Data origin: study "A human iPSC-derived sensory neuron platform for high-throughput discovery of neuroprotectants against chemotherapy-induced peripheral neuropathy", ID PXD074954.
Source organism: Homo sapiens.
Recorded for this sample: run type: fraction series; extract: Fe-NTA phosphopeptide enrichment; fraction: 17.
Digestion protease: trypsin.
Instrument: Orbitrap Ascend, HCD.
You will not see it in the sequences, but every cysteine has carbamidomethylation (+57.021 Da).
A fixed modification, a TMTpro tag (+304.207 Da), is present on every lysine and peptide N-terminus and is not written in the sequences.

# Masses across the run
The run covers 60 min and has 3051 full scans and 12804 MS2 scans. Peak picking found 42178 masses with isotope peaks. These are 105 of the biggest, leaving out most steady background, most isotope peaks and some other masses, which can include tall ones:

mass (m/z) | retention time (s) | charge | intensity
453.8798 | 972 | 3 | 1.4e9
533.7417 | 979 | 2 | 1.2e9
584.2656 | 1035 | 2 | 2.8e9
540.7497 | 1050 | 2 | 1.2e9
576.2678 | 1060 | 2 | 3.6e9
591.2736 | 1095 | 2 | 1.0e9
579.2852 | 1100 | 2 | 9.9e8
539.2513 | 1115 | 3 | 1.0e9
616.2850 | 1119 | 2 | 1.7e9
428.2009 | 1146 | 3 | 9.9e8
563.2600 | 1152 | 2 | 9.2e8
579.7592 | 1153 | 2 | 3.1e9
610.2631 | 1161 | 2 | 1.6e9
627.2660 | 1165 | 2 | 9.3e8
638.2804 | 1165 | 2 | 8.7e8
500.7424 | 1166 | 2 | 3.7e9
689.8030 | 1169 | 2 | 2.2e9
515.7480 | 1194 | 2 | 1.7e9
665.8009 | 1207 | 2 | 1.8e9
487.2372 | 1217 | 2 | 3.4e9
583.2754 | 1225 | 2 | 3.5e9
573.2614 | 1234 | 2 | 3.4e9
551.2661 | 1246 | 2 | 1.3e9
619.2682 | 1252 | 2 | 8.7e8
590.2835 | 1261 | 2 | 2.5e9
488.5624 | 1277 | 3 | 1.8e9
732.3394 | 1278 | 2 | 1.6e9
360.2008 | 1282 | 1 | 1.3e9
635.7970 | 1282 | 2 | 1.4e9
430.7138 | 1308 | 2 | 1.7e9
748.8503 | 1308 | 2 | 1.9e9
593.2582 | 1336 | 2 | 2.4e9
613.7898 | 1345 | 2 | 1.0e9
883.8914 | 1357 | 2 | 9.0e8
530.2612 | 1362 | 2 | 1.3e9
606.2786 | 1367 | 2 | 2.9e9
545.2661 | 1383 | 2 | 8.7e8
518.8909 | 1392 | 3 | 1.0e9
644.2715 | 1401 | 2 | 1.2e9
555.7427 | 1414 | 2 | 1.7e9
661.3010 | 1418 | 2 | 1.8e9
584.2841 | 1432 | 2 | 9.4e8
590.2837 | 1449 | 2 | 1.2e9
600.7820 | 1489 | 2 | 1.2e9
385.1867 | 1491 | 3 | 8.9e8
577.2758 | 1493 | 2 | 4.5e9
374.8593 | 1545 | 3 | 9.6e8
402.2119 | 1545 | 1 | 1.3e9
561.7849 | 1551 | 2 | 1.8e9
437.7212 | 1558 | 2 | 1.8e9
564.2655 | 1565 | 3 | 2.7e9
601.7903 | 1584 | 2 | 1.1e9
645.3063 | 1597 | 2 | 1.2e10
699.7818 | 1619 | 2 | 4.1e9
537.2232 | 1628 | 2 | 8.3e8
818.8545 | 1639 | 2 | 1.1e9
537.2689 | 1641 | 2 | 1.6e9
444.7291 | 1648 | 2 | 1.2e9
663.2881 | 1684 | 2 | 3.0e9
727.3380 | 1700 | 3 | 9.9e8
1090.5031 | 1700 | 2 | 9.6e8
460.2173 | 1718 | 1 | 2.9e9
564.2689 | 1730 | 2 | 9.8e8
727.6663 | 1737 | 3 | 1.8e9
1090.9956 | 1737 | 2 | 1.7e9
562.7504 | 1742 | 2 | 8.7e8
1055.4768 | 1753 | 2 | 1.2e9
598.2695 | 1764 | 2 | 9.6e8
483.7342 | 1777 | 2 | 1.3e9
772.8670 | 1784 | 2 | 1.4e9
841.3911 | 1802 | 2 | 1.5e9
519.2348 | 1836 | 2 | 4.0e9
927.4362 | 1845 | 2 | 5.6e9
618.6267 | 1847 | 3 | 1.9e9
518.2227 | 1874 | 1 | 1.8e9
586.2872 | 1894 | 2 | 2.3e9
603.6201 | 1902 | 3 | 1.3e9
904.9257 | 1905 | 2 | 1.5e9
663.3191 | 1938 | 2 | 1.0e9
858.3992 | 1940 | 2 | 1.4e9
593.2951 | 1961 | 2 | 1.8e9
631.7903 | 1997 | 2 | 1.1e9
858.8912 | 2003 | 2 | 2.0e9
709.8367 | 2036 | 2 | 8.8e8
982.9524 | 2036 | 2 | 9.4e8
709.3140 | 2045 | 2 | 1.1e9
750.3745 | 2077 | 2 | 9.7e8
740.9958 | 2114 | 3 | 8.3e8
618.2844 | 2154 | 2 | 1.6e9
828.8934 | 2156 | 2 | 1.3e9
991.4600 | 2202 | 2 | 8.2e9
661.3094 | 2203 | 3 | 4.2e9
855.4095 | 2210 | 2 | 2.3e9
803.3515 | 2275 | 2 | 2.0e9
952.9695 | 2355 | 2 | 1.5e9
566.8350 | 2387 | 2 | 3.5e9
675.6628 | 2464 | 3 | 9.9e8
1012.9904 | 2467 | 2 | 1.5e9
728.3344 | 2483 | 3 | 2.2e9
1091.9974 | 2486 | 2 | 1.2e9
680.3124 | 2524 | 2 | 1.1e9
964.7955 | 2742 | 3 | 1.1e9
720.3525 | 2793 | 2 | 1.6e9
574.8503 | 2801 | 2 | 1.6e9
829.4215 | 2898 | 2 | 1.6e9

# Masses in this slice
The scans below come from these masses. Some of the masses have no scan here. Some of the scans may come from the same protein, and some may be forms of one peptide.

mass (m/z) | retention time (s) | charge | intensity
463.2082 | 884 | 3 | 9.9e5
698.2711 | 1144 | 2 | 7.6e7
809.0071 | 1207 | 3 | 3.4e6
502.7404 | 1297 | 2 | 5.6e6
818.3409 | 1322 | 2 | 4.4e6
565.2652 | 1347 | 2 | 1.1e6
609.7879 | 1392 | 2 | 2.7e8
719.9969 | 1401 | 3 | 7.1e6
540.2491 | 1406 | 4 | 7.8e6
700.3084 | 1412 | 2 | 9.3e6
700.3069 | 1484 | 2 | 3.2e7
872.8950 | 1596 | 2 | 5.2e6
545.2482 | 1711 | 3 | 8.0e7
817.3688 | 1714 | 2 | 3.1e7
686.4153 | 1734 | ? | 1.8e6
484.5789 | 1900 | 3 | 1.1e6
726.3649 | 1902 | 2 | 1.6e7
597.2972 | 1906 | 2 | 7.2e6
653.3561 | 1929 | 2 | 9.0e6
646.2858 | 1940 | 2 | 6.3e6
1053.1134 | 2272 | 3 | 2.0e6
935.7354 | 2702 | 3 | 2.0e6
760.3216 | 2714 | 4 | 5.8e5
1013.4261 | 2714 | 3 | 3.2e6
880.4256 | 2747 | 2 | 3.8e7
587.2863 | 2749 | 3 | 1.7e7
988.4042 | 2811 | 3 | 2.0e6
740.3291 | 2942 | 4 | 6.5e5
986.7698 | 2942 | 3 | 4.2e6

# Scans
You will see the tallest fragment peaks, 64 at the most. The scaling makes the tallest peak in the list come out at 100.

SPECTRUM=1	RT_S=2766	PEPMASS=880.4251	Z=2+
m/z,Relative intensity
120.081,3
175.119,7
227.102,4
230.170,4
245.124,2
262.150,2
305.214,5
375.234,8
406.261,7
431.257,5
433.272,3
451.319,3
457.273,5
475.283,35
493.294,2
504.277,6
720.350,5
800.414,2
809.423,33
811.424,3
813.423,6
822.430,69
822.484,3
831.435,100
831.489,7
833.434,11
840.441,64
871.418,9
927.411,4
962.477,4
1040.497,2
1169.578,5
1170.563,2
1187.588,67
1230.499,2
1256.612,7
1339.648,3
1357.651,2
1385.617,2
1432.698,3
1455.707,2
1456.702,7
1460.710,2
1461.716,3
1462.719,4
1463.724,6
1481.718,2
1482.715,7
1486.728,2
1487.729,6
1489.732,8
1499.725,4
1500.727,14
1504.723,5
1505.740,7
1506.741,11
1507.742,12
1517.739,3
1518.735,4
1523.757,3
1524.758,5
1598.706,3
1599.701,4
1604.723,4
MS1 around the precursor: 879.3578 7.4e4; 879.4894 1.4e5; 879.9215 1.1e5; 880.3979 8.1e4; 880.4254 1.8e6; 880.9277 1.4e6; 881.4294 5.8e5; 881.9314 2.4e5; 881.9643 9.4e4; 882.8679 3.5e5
What each peak is: {"y_1": 175.119, "y_2": 262.150, "y_3": 375.234, "y_4": 504.277, "y_6": 720.350, "y_7": 833.434, "y_8": 962.477, "y_10": 1187.588, "b_1": 406.261, "b_5": 927.411, "b_6": 1040.497, "b_9": 1385.617, "y_2-NH3": 245.124, "y_10-H2O": 1169.578, "y_10-NH3": 1170.563, "y_11-H3PO4": 1256.612, "b_2-H3PO4": 475.283, "p-H3PO4++": 831.435, "p-H2O++": 871.418, "intact tag": 305.214}
Leading candidate: TS(+79.97)PQELSEELSR
Est. probability: 99%
Protein: E3 ubiquitin-protein ligase NEDD4-like (NEDD4L, Q96PU5)

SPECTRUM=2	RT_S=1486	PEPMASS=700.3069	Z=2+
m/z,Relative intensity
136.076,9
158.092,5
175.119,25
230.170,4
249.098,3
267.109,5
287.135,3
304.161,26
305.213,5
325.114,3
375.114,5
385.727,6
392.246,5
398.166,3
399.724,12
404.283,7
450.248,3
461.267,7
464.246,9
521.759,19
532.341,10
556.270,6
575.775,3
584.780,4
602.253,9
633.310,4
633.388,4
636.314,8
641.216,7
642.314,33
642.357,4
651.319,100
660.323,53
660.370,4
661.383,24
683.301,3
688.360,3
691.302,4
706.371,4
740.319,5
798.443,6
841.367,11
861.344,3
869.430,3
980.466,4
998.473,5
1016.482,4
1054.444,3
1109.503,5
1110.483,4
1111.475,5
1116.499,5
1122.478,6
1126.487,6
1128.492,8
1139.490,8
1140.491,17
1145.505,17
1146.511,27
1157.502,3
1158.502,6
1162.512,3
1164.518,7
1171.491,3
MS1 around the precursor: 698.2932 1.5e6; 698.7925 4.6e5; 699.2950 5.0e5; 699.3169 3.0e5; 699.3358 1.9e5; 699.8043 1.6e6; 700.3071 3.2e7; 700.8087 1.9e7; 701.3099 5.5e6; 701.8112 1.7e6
What each peak is: {"y_1": 175.119, "y_2": 304.161, "y_5": 683.301, "y_6": 740.319, "y_7": 841.367, "b_1": 392.246, "y_1-NH3": 158.092, "y_2-NH3": 287.135, "b_2-H3PO4": 461.267, "b_5-H3PO4": 706.371, "b_6-H3PO4": 869.430, "b_7-H3PO4": 998.473, "p-H3PO4++": 651.319, "p-H2O++": 691.302, "imm(Y)": 136.076, "intact tag": 305.213}
Leading candidate: SS(+79.97)TGSYEER
Est. probability: 95%
Protein: Fasciculation and elongation protein zeta-2 (FEZ2, Q9UHY8)

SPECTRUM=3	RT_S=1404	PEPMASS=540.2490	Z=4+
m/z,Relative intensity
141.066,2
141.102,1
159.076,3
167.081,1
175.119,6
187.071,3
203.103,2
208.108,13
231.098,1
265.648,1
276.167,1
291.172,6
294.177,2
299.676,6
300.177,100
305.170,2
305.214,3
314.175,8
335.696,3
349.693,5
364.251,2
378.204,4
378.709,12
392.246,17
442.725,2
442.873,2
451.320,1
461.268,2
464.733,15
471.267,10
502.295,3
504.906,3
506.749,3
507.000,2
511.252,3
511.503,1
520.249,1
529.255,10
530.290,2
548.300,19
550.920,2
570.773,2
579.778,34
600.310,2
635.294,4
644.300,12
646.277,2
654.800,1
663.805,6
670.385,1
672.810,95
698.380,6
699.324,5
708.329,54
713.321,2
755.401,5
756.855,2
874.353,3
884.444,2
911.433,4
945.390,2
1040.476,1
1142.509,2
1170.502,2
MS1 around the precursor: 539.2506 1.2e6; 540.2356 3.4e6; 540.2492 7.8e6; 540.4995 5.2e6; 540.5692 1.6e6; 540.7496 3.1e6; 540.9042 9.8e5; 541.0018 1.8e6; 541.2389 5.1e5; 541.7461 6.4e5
What each peak is: {"y_1": 175.119, "y_4": 471.267, "y_5": 600.310, "y_6++": 378.709, "y_8++": 464.733, "y_9++": 529.255, "y_10++": 579.778, "y_11++": 644.300, "y_12++": 672.810, "y_13++": 708.329, "y_14++": 756.855, "y_14+++": 504.906, "b_1": 392.246, "b_3": 646.277, "y_8-NH3": 911.433, "y_9-NH3": 1040.476, "y_9-H2O++": 520.249, "y_10-H2O++": 570.773, "y_11-H2O++": 635.294, "y_12-H2O++": 663.805, "y_13-H2O++": 699.324, "b_2-H2O": 461.268, "b_3-H3PO4": 548.300, "a_1": 364.251, "internal GE-CO": 159.076, "internal GE": 187.071, "internal ET-CO": 203.103, "internal ET": 231.098, "intact tag": 305.214}
Leading candidate: SSS(+79.97)PAGETEGDREPQAR
Est. probability: 70%
Alternative assignments: SS(+79.97)SPAGETEGDREPQAR [30%]
The peaks do not settle the modification site.
Protein: Death-inducer obliterator 1 (DIDO1, Q9BTC0)

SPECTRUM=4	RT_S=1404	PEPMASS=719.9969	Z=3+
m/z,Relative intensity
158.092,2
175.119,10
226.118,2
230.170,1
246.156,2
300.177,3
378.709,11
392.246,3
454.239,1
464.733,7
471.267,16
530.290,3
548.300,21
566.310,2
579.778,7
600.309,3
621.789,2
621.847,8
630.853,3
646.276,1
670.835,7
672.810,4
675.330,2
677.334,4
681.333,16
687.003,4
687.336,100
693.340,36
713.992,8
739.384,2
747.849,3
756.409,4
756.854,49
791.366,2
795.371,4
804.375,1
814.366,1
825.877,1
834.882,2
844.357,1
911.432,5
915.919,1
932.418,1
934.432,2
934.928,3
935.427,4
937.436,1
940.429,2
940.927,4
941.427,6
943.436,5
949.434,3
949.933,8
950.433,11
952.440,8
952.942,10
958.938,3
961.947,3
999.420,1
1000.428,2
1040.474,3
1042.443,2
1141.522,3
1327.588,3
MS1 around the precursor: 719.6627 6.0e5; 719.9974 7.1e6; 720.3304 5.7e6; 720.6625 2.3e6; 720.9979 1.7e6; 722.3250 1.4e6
What each peak is: {"y_1": 175.119, "y_2": 246.156, "y_4": 471.267, "y_5": 600.309, "y_6": 756.409, "y_6++": 378.709, "y_8++": 464.733, "y_10++": 579.778, "y_12++": 672.810, "y_14++": 756.854, "b_1": 392.246, "b_3": 646.276, "b_5": 814.366, "b_7": 1000.428, "b_13++": 844.357, "y_1-NH3": 158.092, "y_4-NH3": 454.239, "y_6-NH3": 739.384, "y_8-NH3": 911.432, "y_9-NH3": 1040.474, "y_10-NH3": 1141.522, "y_12-NH3": 1327.588, "y_14-H2O++": 747.849, "y_15-H3PO4++": 791.366, "y_16-H3PO4++": 834.882, "b_3-H3PO4": 548.300, "b_13-H3PO4++": 795.371, "p-H3PO4+++": 687.336, "p-H2O+++": 713.992, "internal PQ": 226.118}
Leading candidate: SSS(+79.97)PAGETEGDREPQAR
Est. probability: 98%
Protein: Death-inducer obliterator 1 (DIDO1, Q9BTC0)

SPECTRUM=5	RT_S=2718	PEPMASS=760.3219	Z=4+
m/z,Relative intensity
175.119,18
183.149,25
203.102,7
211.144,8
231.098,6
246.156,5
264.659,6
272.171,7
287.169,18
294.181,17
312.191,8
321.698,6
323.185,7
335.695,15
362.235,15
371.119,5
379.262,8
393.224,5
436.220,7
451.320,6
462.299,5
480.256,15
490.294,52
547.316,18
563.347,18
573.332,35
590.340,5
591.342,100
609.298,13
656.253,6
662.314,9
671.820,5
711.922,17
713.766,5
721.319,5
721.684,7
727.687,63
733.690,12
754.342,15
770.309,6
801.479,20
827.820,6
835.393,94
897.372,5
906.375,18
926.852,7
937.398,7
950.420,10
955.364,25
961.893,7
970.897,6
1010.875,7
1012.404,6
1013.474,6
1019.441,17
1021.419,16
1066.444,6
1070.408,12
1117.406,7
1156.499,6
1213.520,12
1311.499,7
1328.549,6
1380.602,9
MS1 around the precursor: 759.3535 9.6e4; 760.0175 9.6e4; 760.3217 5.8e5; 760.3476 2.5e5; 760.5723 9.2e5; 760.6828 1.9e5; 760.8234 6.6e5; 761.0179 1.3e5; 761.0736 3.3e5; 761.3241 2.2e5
What each peak is: {"y_1": 175.119, "y_2": 246.156, "y_3": 393.224, "y_4": 480.256, "y_5": 609.298, "y_7": 835.393, "y_8": 950.420, "y_11": 1311.499, "y_11++": 656.253, "y_12++": 713.766, "y_13++": 770.309, "y_14++": 827.820, "b_1": 362.235, "b_2": 490.294, "b_3": 591.342, "b_5": 801.479, "y_6-NH3": 721.319, "y_9-H3PO4": 1019.441, "y_10-H3PO4": 1156.499, "y_11-H3PO4": 1213.520, "y_12-H3PO4": 1328.549, "y_16-H3PO4++": 926.852, "y_17-H3PO4++": 955.364, "y_19-H3PO4++": 1070.408, "b_3-H2O": 573.332, "a_2": 462.299, "a_3": 563.347, "internal PL-CO": 183.149, "internal TE-CO": 203.102, "internal PL": 211.144, "internal TE": 231.098, "internal TPL-H2O": 294.181, "internal TPL": 312.191}
Leading candidate: GQTPLTEGS(+79.97)EDLDGHS(+79.97)DPEESFAR
Est. probability: 98%
Protein: Reticulophagy regulator 3 (RETREG3, Q86VR2)

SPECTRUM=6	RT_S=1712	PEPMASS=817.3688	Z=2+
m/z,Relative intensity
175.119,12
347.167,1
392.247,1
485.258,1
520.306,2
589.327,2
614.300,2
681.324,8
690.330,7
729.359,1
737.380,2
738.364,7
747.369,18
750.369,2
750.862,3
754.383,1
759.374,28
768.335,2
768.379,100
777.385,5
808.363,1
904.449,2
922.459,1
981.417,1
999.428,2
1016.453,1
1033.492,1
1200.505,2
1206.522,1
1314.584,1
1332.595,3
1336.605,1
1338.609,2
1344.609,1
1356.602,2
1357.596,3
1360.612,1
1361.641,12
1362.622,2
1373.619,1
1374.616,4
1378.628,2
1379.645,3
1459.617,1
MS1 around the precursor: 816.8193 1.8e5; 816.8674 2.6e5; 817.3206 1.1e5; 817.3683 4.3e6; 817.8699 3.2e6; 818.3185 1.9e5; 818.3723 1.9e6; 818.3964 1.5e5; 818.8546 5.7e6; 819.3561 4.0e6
What each peak is: {"y_1": 175.119, "y_3": 347.167, "b_1": 392.247, "b_2": 520.306, "b_9": 1459.617, "y_4-H2O": 485.258, "y_5-H2O": 614.300, "y_8-H3PO4": 1016.453, "b_3-H3PO4": 589.327, "b_5-H3PO4": 904.449, "b_6-H3PO4": 1033.492, "b_9-H3PO4": 1361.641, "b_9-H3PO4++": 681.324, "p-H3PO4++": 768.379, "p-H2O++": 808.363}
Leading candidate: SQS(+79.97)WEERGDR
Est. probability: 99%
Protein: GRB10-interacting GYF protein 2 (GIGYF2, Q6Y7W6)

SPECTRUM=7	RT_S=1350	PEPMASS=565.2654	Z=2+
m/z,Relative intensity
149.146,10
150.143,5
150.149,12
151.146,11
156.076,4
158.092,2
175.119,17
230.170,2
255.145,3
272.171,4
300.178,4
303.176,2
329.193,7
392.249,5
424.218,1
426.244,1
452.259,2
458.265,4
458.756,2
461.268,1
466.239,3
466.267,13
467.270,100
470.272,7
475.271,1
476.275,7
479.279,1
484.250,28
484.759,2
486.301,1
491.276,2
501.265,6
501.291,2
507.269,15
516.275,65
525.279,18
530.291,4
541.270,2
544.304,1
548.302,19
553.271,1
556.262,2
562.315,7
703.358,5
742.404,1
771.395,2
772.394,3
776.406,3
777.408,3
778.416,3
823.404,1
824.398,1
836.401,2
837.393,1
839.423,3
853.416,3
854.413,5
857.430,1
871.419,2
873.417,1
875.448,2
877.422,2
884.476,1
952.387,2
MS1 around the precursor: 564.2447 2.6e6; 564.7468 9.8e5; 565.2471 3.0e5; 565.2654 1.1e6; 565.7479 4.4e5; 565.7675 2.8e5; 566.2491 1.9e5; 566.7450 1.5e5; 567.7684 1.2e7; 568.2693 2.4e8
What each peak is: {"y_1": 175.119, "y_2": 272.171, "y_4": 484.250, "b_1": 392.249, "b_2": 479.279, "y_1-NH3": 158.092, "y_2-NH3": 255.145, "y_4-H2O": 466.239, "y_5-H3PO4": 553.271, "b_2-H2O": 461.268, "b_3-H3PO4": 548.302, "b_6-H3PO4": 857.430, "p-H3PO4++": 516.275, "p-H2O++": 556.262}
Leading candidate: SSS(+79.97)PDPR
Est. probability: 99%
Protein: Death-inducer obliterator 1 (DIDO1, Q9BTC0)

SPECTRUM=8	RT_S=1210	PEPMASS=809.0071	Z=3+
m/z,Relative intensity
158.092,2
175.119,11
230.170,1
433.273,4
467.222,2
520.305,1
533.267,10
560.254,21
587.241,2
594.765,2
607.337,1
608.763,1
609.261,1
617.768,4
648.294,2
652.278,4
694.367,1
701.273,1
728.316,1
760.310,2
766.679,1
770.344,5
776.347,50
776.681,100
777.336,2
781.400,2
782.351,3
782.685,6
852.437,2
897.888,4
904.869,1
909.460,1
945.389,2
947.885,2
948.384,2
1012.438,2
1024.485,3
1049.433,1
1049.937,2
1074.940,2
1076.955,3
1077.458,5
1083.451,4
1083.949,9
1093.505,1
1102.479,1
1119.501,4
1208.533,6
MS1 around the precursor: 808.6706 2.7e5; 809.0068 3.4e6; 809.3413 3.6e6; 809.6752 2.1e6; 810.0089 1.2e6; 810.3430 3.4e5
What each peak is: {"y_1": 175.119, "y_5": 533.267, "y_6": 648.294, "y_7": 777.336, "y_8++": 467.222, "y_10": 1119.501, "y_10++": 560.254, "y_11++": 617.768, "y_12++": 701.273, "b_1": 433.273, "b_2": 520.305, "b_3": 607.337, "b_4": 694.367, "b_5": 781.400, "b_6": 852.437, "b_7": 909.460, "b_8": 1024.485, "y_1-NH3": 158.092, "y_7-NH3": 760.310, "y_10-NH3": 1102.479, "y_11-H2O++": 608.763, "y_11-NH3++": 609.261, "y_12-H3PO4++": 652.278, "y_19-H3PO4++": 947.885, "b_9-H3PO4": 1093.505, "b_10-H3PO4": 1208.533, "b_15-H3PO4++": 897.888, "b_18-H3PO4++": 1012.438, "b_19-H3PO4++": 1076.955, "p-H3PO4+++": 776.347, "p-H3PO4+++ isotope": 776.681, "y_19-H3PO4++ isotope": 948.384, "b_19-H3PO4++ isotope": 1077.458}
Leading candidate: QSSSSAGDS(+79.97)DGEREDSAAER
Est. probability: 99%
Protein: N-alpha-acetyltransferase 38, NatC auxiliary subunit (NAA38, Q9BRA0)

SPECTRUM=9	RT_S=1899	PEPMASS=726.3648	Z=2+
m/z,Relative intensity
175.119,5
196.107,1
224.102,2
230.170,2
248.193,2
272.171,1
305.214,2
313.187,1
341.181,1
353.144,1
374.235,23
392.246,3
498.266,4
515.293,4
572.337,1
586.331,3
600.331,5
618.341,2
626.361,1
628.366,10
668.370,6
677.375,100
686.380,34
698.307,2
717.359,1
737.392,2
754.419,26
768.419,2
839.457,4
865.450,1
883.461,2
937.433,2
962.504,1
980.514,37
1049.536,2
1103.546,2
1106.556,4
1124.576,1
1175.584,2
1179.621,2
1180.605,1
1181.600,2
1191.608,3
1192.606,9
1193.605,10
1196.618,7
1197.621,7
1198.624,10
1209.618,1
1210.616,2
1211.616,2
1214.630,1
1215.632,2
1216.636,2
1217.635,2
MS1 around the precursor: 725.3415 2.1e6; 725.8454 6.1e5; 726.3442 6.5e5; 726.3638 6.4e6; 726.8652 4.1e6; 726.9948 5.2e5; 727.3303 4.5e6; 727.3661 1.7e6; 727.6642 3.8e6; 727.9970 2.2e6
What each peak is: {"y_1": 175.119, "y_5": 515.293, "y_6": 586.331, "y_8": 754.419, "y_9": 883.461, "y_10": 980.514, "b_3": 698.307, "b_6": 937.433, "y_5-NH3": 498.266, "y_8-NH3": 737.392, "y_9-H2O": 865.450, "y_10-H2O": 962.504, "b_3-H3PO4": 600.331, "b_5-H3PO4": 768.419, "b_6-H3PO4": 839.457, "b_10-H3PO4": 1179.621, "p-H3PO4++": 677.375, "p-H2O++": 717.359, "internal PSGV": 341.181, "intact tag": 305.214}
Leading candidate: S(+79.97)PEPAAPSGVR
Est. probability: 99%
Protein: Metaxin-1 (MTX1, Q13505)

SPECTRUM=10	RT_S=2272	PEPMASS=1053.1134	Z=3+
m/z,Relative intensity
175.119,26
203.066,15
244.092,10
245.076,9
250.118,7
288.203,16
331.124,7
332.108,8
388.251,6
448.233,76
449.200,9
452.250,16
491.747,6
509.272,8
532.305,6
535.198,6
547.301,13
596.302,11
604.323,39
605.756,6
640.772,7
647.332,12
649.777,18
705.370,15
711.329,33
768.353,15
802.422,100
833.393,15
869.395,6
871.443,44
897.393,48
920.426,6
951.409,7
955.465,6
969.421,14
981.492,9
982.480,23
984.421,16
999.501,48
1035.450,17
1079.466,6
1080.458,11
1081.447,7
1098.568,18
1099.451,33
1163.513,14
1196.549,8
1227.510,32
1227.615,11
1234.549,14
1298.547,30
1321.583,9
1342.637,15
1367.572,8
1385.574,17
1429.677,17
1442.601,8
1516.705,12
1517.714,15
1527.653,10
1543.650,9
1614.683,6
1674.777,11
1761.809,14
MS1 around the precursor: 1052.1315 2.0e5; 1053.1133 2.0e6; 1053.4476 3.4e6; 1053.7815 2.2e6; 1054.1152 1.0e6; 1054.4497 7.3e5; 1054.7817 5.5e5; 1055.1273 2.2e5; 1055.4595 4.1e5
What each peak is: {"y_1": 175.119, "y_2": 288.203, "y_3": 448.233, "y_4": 547.301, "y_5": 604.323, "y_6": 705.370, "y_7": 802.422, "y_8": 969.421, "y_10": 1196.549, "y_13": 1527.653, "y_14": 1614.683, "b_1": 452.250, "b_2": 509.272, "b_3": 596.302, "b_4": 711.329, "b_5": 768.353, "b_6": 897.393, "b_7": 984.421, "b_8": 1099.451, "b_9": 1227.510, "b_10": 1298.547, "b_11": 1385.574, "b_12": 1442.601, "b_13": 1543.650, "y_8-H3PO4": 871.443, "y_8-H2O": 951.409, "y_9-H3PO4": 999.501, "y_9-H2O": 1079.466, "y_9-NH3": 1080.458, "y_10-H3PO4": 1098.568, "y_11-H3PO4": 1227.615, "y_12-H3PO4": 1342.637, "y_13-H3PO4": 1429.677, "y_14-H3PO4": 1516.705, "y_16-H3PO4": 1674.777, "y_17-H3PO4": 1761.809, "b_3-CH4SO": 532.305, "b_4-CH4SO": 647.332, "b_6-CH4SO": 833.393, "b_7-CH4SO": 920.426, "b_8-CH4SO": 1035.450, "b_8-H2O": 1081.447, "b_9-CH4SO": 1163.513, "b_10-CH4SO": 1234.549, "b_11-CH4SO": 1321.583, "b_11-H2O": 1367.572, "a_6": 869.395, "internal SD": 203.066, "internal DQ": 244.092, "internal DE": 245.076, "internal SDQ": 331.124, "internal ESD": 332.108, "y_14-H3PO4 isotope": 1517.714}
Leading candidate: M(+15.99)GSDGESDQASGTSSDEVQS(+79.97)PTGVCLR
Est. probability: 99%
Protein: Cyclin-dependent kinase 17 (CDK17, Q00537)

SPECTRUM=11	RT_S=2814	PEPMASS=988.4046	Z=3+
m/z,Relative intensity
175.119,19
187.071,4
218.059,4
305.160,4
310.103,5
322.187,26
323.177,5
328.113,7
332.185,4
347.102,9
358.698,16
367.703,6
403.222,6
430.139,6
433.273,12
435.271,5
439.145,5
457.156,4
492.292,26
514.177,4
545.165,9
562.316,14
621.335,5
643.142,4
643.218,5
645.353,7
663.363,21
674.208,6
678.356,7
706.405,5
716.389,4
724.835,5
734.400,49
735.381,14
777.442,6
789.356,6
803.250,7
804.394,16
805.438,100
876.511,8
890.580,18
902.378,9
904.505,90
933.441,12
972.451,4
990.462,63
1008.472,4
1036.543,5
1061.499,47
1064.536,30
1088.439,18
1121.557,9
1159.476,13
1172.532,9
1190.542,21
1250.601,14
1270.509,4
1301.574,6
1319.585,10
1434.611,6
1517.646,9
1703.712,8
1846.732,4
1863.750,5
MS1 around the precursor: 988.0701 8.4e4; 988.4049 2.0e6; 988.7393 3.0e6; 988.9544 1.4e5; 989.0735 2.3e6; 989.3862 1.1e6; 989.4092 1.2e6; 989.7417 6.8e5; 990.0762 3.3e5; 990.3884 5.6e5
What each peak is: {"y_1": 175.119, "y_2": 322.187, "y_3": 435.271, "y_4": 492.292, "y_5": 621.335, "y_6": 678.356, "y_7": 735.381, "y_8": 902.378, "y_10": 1088.439, "y_11": 1159.476, "b_1": 433.273, "b_2": 562.316, "b_3": 663.363, "b_4": 734.400, "b_5": 805.438, "b_6": 904.505, "b_7": 1064.536, "b_8": 1121.557, "b_9": 1250.601, "y_2-NH3": 305.160, "y_8-H3PO4": 804.394, "y_9-H3PO4": 933.441, "y_10-H3PO4": 990.462, "y_11-H3PO4": 1061.499, "y_12-H3PO4": 1190.542, "y_12-H2O": 1270.509, "y_13-H3PO4": 1319.585, "y_14-H3PO4": 1434.611, "b_3-H2O": 645.353, "b_4-H2O": 716.389, "a_4": 706.405, "a_5": 777.442, "a_6": 876.511, "a_7": 1036.543, "internal GE": 187.071, "internal CG": 218.059, "internal CGE": 347.102}
Leading candidate: QETAAVCGET(+79.97)DEEAGES(+79.97)GGEGIFR
Est. probability: 99%
Protein: Proline-rich protein 12 (PRR12, Q9ULL5)

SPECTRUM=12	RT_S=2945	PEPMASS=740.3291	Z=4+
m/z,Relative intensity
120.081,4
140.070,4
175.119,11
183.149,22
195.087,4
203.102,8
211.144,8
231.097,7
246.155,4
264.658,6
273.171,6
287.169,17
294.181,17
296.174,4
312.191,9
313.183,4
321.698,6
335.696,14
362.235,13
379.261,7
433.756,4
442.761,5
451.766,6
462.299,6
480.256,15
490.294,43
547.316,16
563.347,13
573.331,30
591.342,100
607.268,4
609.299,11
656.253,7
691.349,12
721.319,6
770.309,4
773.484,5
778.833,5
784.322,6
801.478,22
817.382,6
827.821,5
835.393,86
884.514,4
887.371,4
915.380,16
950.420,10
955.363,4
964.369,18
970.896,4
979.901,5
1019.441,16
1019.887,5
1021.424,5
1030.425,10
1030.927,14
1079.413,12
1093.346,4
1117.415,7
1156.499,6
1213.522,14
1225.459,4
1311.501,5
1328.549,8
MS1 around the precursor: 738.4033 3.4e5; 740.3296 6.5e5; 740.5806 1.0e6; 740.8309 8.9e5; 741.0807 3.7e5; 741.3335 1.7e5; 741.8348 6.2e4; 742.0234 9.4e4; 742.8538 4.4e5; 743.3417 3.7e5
Relative to scan 5, the neutral mass is about 79.97 Da lighter. Recurring here: scan 5's y_4, y_5, y_7, y_8, y_11, y_11++, y_13++ and y_14++.
What each peak is: {"y_1": 175.119, "y_2": 246.155, "y_4": 480.256, "y_5": 609.299, "y_7": 835.393, "y_8": 950.420, "y_9": 1117.415, "y_11": 1311.501, "y_11++": 656.253, "y_13++": 770.309, "y_14++": 827.821, "y_17++": 964.369, "y_19++": 1079.413, "b_1": 362.235, "b_2": 490.294, "b_3": 591.342, "b_5": 801.478, "y_6-NH3": 721.319, "y_7-H2O": 817.382, "y_9-H3PO4": 1019.441, "y_10-H3PO4": 1156.499, "y_11-H3PO4": 1213.522, "y_11-H3PO4++": 607.268, "y_12-H3PO4": 1328.549, "y_14-H3PO4++": 778.833, "y_17-H3PO4++": 915.380, "y_17-H2O++": 955.363, "y_18-H3PO4++": 979.901, "y_18-H2O++": 1019.887, "y_19-H3PO4++": 1030.425, "b_3-H2O": 573.331, "b_6-H2O": 884.514, "a_2": 462.299, "a_3": 563.347, "a_5": 773.484, "internal PL-CO": 183.149, "internal GH": 195.087, "internal TE-CO": 203.102, "internal PL": 211.144, "internal TE": 231.097, "internal TPL-H2O": 294.181, "internal TPL": 312.191, "imm(F)": 120.081, "y_19-H3PO4++ isotope": 1030.927}
Leading candidate: GQTPLTEGSEDLDGHS(+79.97)DPEESFAR
Est. probability: 99%
Protein: Reticulophagy regulator 3 (RETREG3, Q86VR2)

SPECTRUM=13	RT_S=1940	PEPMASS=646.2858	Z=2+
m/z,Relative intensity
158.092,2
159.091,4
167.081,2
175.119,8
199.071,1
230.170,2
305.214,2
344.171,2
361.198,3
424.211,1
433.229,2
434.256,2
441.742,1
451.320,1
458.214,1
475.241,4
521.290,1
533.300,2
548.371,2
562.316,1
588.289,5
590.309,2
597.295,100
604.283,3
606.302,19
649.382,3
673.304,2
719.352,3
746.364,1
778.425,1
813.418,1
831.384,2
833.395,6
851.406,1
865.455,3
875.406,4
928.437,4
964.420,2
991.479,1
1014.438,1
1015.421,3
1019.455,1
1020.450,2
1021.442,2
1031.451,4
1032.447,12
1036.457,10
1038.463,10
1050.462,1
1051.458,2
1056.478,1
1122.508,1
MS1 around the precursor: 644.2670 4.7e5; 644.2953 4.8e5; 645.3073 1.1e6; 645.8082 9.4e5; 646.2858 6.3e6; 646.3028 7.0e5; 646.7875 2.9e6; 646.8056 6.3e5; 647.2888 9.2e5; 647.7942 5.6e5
What each peak is: {"y_1": 175.119, "y_2": 361.198, "y_3": 475.241, "y_4": 604.283, "b_2": 521.290, "y_1-NH3": 158.092, "y_2-NH3": 344.171, "y_3-NH3": 458.214, "y_5-H3PO4": 673.304, "b_3-H3PO4": 590.309, "b_4-H3PO4": 719.352, "b_5-H3PO4": 833.395, "p-H3PO4++": 597.295, "imm(W)": 159.091, "intact tag": 305.214}
Leading candidate: SES(+79.97)ENWR
Est. probability: 98%
Protein: GRB10-interacting GYF protein 2 (GIGYF2, Q6Y7W6)

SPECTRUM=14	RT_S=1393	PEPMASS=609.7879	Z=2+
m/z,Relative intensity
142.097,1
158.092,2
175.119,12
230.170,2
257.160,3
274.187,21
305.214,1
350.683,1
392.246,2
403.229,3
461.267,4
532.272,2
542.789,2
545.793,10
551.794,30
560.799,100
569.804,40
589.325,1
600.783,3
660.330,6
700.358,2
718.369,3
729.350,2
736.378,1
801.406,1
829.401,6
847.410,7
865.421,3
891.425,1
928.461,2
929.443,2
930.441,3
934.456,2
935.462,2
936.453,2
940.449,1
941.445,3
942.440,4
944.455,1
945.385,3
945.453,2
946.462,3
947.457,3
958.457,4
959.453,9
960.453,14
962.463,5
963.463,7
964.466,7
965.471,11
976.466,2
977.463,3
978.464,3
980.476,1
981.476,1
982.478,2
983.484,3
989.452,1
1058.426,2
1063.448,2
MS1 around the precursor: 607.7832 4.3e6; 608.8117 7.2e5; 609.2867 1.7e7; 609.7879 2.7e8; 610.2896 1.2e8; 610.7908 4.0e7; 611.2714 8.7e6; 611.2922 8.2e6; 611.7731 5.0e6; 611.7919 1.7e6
What each peak is: {"y_1": 175.119, "y_2": 274.187, "y_3": 403.229, "y_4": 532.272, "y_5": 660.330, "b_1": 392.246, "b_5": 945.385, "y_1-NH3": 158.092, "y_2-NH3": 257.160, "y_6-H3PO4": 729.350, "b_2-H3PO4": 461.267, "b_3-H3PO4": 589.325, "b_4-H3PO4": 718.369, "b_5-H3PO4": 847.410, "p-H3PO4++": 560.799, "p-H2O++": 600.783, "intact tag": 305.214}
Leading candidate: SS(+79.97)QEEVR
Est. probability: 98%
Protein: Heterogeneous nuclear ribonucleoprotein F (HNRNPF, P52597)

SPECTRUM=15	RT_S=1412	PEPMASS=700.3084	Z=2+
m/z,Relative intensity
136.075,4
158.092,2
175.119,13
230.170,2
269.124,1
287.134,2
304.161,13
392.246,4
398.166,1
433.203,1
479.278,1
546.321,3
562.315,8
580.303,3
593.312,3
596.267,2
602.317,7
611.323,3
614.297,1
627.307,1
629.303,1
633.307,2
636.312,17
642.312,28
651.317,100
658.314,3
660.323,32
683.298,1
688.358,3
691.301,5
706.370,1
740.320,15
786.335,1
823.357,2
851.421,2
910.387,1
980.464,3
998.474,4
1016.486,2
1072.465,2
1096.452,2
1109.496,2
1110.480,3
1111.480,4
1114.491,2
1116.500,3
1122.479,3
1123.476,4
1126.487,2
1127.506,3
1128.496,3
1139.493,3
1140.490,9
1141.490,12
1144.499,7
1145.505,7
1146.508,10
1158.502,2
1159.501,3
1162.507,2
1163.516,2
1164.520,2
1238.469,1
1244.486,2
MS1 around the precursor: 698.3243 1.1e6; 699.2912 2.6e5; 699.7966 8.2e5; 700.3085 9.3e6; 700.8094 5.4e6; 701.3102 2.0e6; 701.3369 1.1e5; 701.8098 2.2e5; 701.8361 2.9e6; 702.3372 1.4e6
The same precursor as scan 2. A modification may sit on another residue here, which would move the fragments between the two sites. Recurring here: scan 2's b_1, y_1, y_2, y_5 and y_6.
What each peak is: {"y_1": 175.119, "y_2": 304.161, "y_3": 433.203, "y_4": 596.267, "y_5": 683.298, "y_6": 740.320, "b_1": 392.246, "b_2": 479.278, "b_7": 1096.452, "y_1-NH3": 158.092, "y_2-NH3": 287.134, "y_7-H3PO4": 823.357, "y_8-H3PO4": 910.387, "b_3-H3PO4": 562.315, "b_5-H3PO4": 706.370, "b_5-H2O": 786.335, "b_7-H3PO4": 998.474, "b_8-H3PO4": 1127.506, "p-H3PO4++": 651.317, "p-H2O++": 691.301, "imm(Y)": 136.075}
Leading candidate: SST(+79.97)GSYEER
Est. probability: 98%
Protein: Fasciculation and elongation protein zeta-2 (FEZ2, Q9UHY8)

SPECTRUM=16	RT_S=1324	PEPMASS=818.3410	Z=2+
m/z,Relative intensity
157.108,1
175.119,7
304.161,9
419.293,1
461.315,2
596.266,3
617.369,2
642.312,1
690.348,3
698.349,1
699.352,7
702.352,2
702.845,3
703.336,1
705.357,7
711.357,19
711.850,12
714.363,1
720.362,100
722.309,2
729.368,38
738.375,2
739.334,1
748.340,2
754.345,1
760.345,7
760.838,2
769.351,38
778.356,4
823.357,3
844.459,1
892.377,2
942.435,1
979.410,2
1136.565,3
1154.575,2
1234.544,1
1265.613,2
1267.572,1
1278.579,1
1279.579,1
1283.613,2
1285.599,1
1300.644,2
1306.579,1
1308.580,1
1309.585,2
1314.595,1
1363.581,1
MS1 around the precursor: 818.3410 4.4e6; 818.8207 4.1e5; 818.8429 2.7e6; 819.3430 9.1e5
What each peak is: {"y_1": 175.119, "y_2": 304.161, "y_4": 596.266, "b_1": 461.315, "y_1-H2O": 157.108, "y_6-H3PO4": 722.309, "y_7-H3PO4": 823.357, "b_3-H3PO4": 617.369, "b_6-H3PO4": 942.435, "b_8-H3PO4": 1234.544, "b_9-H3PO4": 1363.581, "p-H3PO4++": 769.351}
Leading candidate: RSS(+79.97)TGS(+79.97)YEER
Est. probability: 45%
Alternative assignments: RS(+79.97)STGS(+79.97)YEER [45%]; RSS(+79.97)T(+79.97)GSYEER [5%]
The peaks do not settle the modification site.
Protein: Fasciculation and elongation protein zeta-2 (FEZ2, Q9UHY8)

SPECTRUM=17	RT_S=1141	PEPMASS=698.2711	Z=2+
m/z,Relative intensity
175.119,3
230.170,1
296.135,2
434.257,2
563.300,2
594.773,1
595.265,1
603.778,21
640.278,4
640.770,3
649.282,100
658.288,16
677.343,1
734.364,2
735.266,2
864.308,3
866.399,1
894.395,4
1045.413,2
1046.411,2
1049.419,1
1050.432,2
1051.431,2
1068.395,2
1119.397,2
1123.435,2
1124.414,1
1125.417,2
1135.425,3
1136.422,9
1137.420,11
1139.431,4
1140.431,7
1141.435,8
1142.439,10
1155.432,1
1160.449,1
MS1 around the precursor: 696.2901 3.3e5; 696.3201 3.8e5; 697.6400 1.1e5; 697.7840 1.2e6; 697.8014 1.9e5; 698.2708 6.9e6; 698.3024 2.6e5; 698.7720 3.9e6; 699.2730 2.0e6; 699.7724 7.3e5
What each peak is: {"y_1": 175.119, "b_1": 434.257, "b_2": 563.300, "b_3": 677.343, "b_4": 734.364, "b_5": 894.395, "y_6-H3PO4": 735.266, "y_7-H3PO4": 864.308, "a_5": 866.399, "p-H3PO4++": 649.282}
Leading candidate: EENGCCS(+79.97)R
Est. probability: 99%
Protein: N-alpha-acetyltransferase 38, NatC auxiliary subunit (NAA38, Q9BRA0)

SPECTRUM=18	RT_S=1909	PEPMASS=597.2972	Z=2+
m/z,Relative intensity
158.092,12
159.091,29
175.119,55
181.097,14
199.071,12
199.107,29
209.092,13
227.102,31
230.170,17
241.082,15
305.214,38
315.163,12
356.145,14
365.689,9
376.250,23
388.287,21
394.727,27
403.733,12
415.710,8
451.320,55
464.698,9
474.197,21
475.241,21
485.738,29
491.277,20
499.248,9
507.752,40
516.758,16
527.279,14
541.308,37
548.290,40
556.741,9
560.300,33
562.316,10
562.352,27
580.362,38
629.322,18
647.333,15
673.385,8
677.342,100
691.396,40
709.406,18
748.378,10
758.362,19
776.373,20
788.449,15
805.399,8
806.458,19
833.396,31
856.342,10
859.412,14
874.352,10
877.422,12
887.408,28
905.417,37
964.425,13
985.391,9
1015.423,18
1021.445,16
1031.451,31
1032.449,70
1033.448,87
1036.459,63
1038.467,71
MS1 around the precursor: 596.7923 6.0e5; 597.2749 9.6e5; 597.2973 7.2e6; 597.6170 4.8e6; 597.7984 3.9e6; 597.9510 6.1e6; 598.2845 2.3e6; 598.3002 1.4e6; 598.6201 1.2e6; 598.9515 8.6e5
What each peak is: {"y_1": 175.119, "y_3": 475.241, "b_5": 833.396, "y_1-NH3": 158.092, "a_3": 562.316, "a_5": 805.399, "imm(W)": 159.091, "intact tag": 305.214}
Leading candidate: SES(-18.01)ENWR
Est. probability: 20%
Alternative assignments: S(-18.01)ESENWR [20%]
The peaks do not settle the modification site.
Protein: GRB10-interacting GYF protein 2 (GIGYF2, Q6Y7W6), if the peptide is right

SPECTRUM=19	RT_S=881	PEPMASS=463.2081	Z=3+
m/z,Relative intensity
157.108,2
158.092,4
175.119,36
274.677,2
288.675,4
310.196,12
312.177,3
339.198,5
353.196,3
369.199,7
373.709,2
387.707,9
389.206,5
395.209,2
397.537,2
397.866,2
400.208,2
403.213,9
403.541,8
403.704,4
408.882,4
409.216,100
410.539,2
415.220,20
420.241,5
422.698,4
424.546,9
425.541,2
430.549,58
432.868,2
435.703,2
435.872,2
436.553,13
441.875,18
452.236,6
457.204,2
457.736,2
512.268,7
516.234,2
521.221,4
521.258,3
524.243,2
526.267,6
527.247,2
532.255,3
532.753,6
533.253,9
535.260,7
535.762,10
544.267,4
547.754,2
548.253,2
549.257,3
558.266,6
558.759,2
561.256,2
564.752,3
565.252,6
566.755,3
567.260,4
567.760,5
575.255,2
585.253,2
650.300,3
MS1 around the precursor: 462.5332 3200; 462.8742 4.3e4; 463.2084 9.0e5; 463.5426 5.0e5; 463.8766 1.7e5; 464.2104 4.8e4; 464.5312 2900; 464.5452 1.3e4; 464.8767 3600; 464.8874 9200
What each peak is: {"y_1": 175.119, "y_2": 312.177, "y_3": 369.199, "y_4": 516.234, "b_1": 420.241, "b_2++": 288.675, "b_3++": 353.196, "y_1-H2O": 157.108, "y_1-NH3": 158.092, "y_4-CH4SO": 452.236, "y_5-H3PO4": 585.253, "y_7-H3PO4++": 435.703, "b_4-H3PO4++": 387.707, "b_7-H3PO4++": 558.266, "p-H3PO4+++": 430.549, "p-CH4SO+++": 441.875, "p-H2O+++": 457.204}
Leading candidate: DRES(+79.97)M(+15.99)GHR
Est. probability: 99%
Protein: Heterogeneous nuclear ribonucleoprotein F (HNRNPF, P52597)

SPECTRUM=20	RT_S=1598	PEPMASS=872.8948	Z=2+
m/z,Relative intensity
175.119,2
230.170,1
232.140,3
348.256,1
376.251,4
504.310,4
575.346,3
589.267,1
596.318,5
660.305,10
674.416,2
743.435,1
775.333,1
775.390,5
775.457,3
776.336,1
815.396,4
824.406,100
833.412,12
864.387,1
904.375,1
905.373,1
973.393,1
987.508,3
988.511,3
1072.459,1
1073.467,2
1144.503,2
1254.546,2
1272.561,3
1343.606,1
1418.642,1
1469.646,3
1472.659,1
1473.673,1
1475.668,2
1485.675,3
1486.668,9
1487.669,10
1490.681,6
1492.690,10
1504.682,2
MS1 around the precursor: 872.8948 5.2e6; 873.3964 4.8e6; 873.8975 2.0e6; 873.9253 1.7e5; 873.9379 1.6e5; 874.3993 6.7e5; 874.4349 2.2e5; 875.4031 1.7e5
What each peak is: {"y_1": 175.119, "y_2": 232.140, "y_6": 589.267, "y_7": 660.305, "y_8": 775.333, "y_9": 904.375, "b_1": 376.251, "b_2": 504.310, "b_3": 575.346, "b_4": 674.416, "y_10-H3PO4": 973.393, "y_11-H3PO4": 1072.459, "b_5-H3PO4": 743.435, "b_7-H3PO4": 987.508, "a_1": 348.256, "p-NH3++": 864.387, "b_7-H3PO4 isotope": 988.511}
Leading candidate: AQAVS(+79.97)EDAGGNEGR
Est. probability: 99%
Protein: Eukaryotic translation initiation factor 3 subunit B (EIF3B, P55884)

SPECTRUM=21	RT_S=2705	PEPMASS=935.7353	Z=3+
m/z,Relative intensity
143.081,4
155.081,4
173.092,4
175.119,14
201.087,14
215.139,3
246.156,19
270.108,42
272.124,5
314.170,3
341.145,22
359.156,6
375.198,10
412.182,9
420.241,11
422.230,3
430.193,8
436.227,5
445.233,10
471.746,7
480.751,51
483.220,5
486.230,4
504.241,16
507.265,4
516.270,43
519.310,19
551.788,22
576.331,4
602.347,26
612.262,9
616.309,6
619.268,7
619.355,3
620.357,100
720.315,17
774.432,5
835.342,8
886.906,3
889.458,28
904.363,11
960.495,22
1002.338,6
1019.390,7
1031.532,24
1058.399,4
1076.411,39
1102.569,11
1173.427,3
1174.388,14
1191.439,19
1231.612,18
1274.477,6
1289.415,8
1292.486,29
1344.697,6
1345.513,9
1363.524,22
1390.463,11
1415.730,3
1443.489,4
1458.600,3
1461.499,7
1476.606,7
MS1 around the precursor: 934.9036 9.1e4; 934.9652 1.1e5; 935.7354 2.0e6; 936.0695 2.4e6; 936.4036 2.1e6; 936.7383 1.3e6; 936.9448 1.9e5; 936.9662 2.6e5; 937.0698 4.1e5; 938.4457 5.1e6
What each peak is: {"y_1": 175.119, "y_2": 246.156, "y_3": 375.198, "y_4": 504.241, "y_5": 619.268, "y_6": 720.315, "y_7": 835.342, "y_8": 1002.338, "y_10": 1174.388, "y_11": 1289.415, "y_12": 1390.463, "y_13": 1461.499, "b_1": 420.241, "b_2": 519.310, "b_3": 620.357, "b_5": 774.432, "b_6": 889.458, "b_7": 960.495, "b_8": 1031.532, "b_9": 1102.569, "b_10": 1231.612, "b_11": 1344.697, "b_12": 1415.730, "y_4-H2O": 486.230, "y_8-H3PO4": 904.363, "y_9-H3PO4": 1019.390, "y_10-H3PO4": 1076.411, "y_11-H3PO4": 1191.439, "y_12-H3PO4": 1292.486, "y_13-H3PO4": 1363.524, "y_13-H2O": 1443.489, "y_14-H3PO4": 1476.606, "b_3-H2O": 602.347, "internal AA": 143.081, "internal PG": 155.081, "internal AT": 173.092, "internal AE": 201.087, "internal PGD": 270.108, "internal AAE": 272.124, "internal AEL": 314.170, "internal PGDA": 341.145, "internal PGDAA": 412.182, "internal PGDAAA": 483.220}
Leading candidate: DVTPGDAAAELATDGDS(+79.97)DTDEEAR
Est. probability: 99%
Protein: EF-hand and coiled-coil domain-containing protein 1 (EFCC1, Q9HA90)

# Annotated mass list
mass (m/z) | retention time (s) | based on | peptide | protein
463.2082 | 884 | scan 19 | DRES(+79.97)M(+15.99)GHR | HNRNPF
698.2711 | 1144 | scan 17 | EENGCCS(+79.97)R | NAA38
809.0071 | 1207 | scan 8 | QSSSSAGDS(+79.97)DGEREDSAAER | NAA38
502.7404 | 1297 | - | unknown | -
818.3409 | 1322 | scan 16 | RSS(+79.97)TGS(+79.97)YEER (site uncertain) | FEZ2
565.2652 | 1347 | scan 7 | SSS(+79.97)PDPR | DIDO1
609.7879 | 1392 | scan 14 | SS(+79.97)QEEVR | HNRNPF
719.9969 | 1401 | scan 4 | SSS(+79.97)PAGETEGDREPQAR | DIDO1
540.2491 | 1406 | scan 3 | SSS(+79.97)PAGETEGDREPQAR (site uncertain) | DIDO1
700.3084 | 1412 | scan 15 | SST(+79.97)GSYEER | FEZ2
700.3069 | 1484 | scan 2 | SS(+79.97)TGSYEER | FEZ2
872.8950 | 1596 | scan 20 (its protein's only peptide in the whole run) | AQAVS(+79.97)EDAGGNEGR | EIF3B (rests on one peptide)
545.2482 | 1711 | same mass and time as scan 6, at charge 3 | SQS(+79.97)WEERGDR | GIGYF2
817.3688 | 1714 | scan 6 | SQS(+79.97)WEERGDR | GIGYF2
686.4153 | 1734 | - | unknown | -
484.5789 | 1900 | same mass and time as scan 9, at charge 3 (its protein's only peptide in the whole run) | S(+79.97)PEPAAPSGVR | MTX1 (rests on one peptide)
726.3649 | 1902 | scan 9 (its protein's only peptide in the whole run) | S(+79.97)PEPAAPSGVR | MTX1 (rests on one peptide)
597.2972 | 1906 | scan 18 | SES(-18.01)ENWR (only a guess) | GIGYF2, if the peptide is right
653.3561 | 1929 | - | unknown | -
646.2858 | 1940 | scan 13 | SES(+79.97)ENWR | GIGYF2
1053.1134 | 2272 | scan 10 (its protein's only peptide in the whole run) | M(+15.99)GSDGESDQASGTSSDEVQS(+79.97)PTGVCLR | CDK17 (rests on one peptide)
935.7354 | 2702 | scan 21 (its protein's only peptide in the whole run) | DVTPGDAAAELATDGDS(+79.97)DTDEEAR | EFCC1 (rests on one peptide)
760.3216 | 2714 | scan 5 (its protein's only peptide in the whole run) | GQTPLTEGS(+79.97)EDLDGHS(+79.97)DPEESFAR | RETREG3 (rests on one peptide)
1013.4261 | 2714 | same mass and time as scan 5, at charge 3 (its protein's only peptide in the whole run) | GQTPLTEGS(+79.97)EDLDGHS(+79.97)DPEESFAR | RETREG3 (rests on one peptide)
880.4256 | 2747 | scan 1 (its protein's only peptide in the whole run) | TS(+79.97)PQELSEELSR | NEDD4L (rests on one peptide)
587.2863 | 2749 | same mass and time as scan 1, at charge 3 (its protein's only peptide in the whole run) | TS(+79.97)PQELSEELSR | NEDD4L (rests on one peptide)
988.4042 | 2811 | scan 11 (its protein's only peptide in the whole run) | QETAAVCGET(+79.97)DEEAGES(+79.97)GGEGIFR | PRR12 (rests on one peptide)
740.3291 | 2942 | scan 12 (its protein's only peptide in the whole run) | GQTPLTEGSEDLDGHS(+79.97)DPEESFAR | RETREG3 (rests on one peptide)
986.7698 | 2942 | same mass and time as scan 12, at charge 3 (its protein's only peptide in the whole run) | GQTPLTEGSEDLDGHS(+79.97)DPEESFAR | RETREG3 (rests on one peptide)

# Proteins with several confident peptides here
- Scans 2, 15 and 16: 2 peptides of Fasciculation and elongation protein zeta-2 (FEZ2, Q9UHY8). These scans cover residues 203-212 of its 353 residues.
- Scans 3, 4 and 7: 2 peptides of Death-inducer obliterator 1 (DIDO1, Q9BTC0). These scans cover residues 1017-1023 and 1712-1728 of its 2240 residues.
- Scans 6 and 13: 2 peptides of GRB10-interacting GYF protein 2 (GIGYF2, Q6Y7W6). These scans cover residues 158-167 and 199-205 of its 1299 residues. Scan 18 may belong here too.
- Scans 8 and 17: 2 peptides of N-alpha-acetyltransferase 38, NatC auxiliary subunit (NAA38, Q9BRA0). These scans cover residues 12-19 and 21-40 of its 125 residues.
- Scans 14 and 19: 2 peptides of Heterogeneous nuclear ribonucleoprotein F (HNRNPF, P52597). These scans cover residues 74-81 and 186-192 of its 415 residues.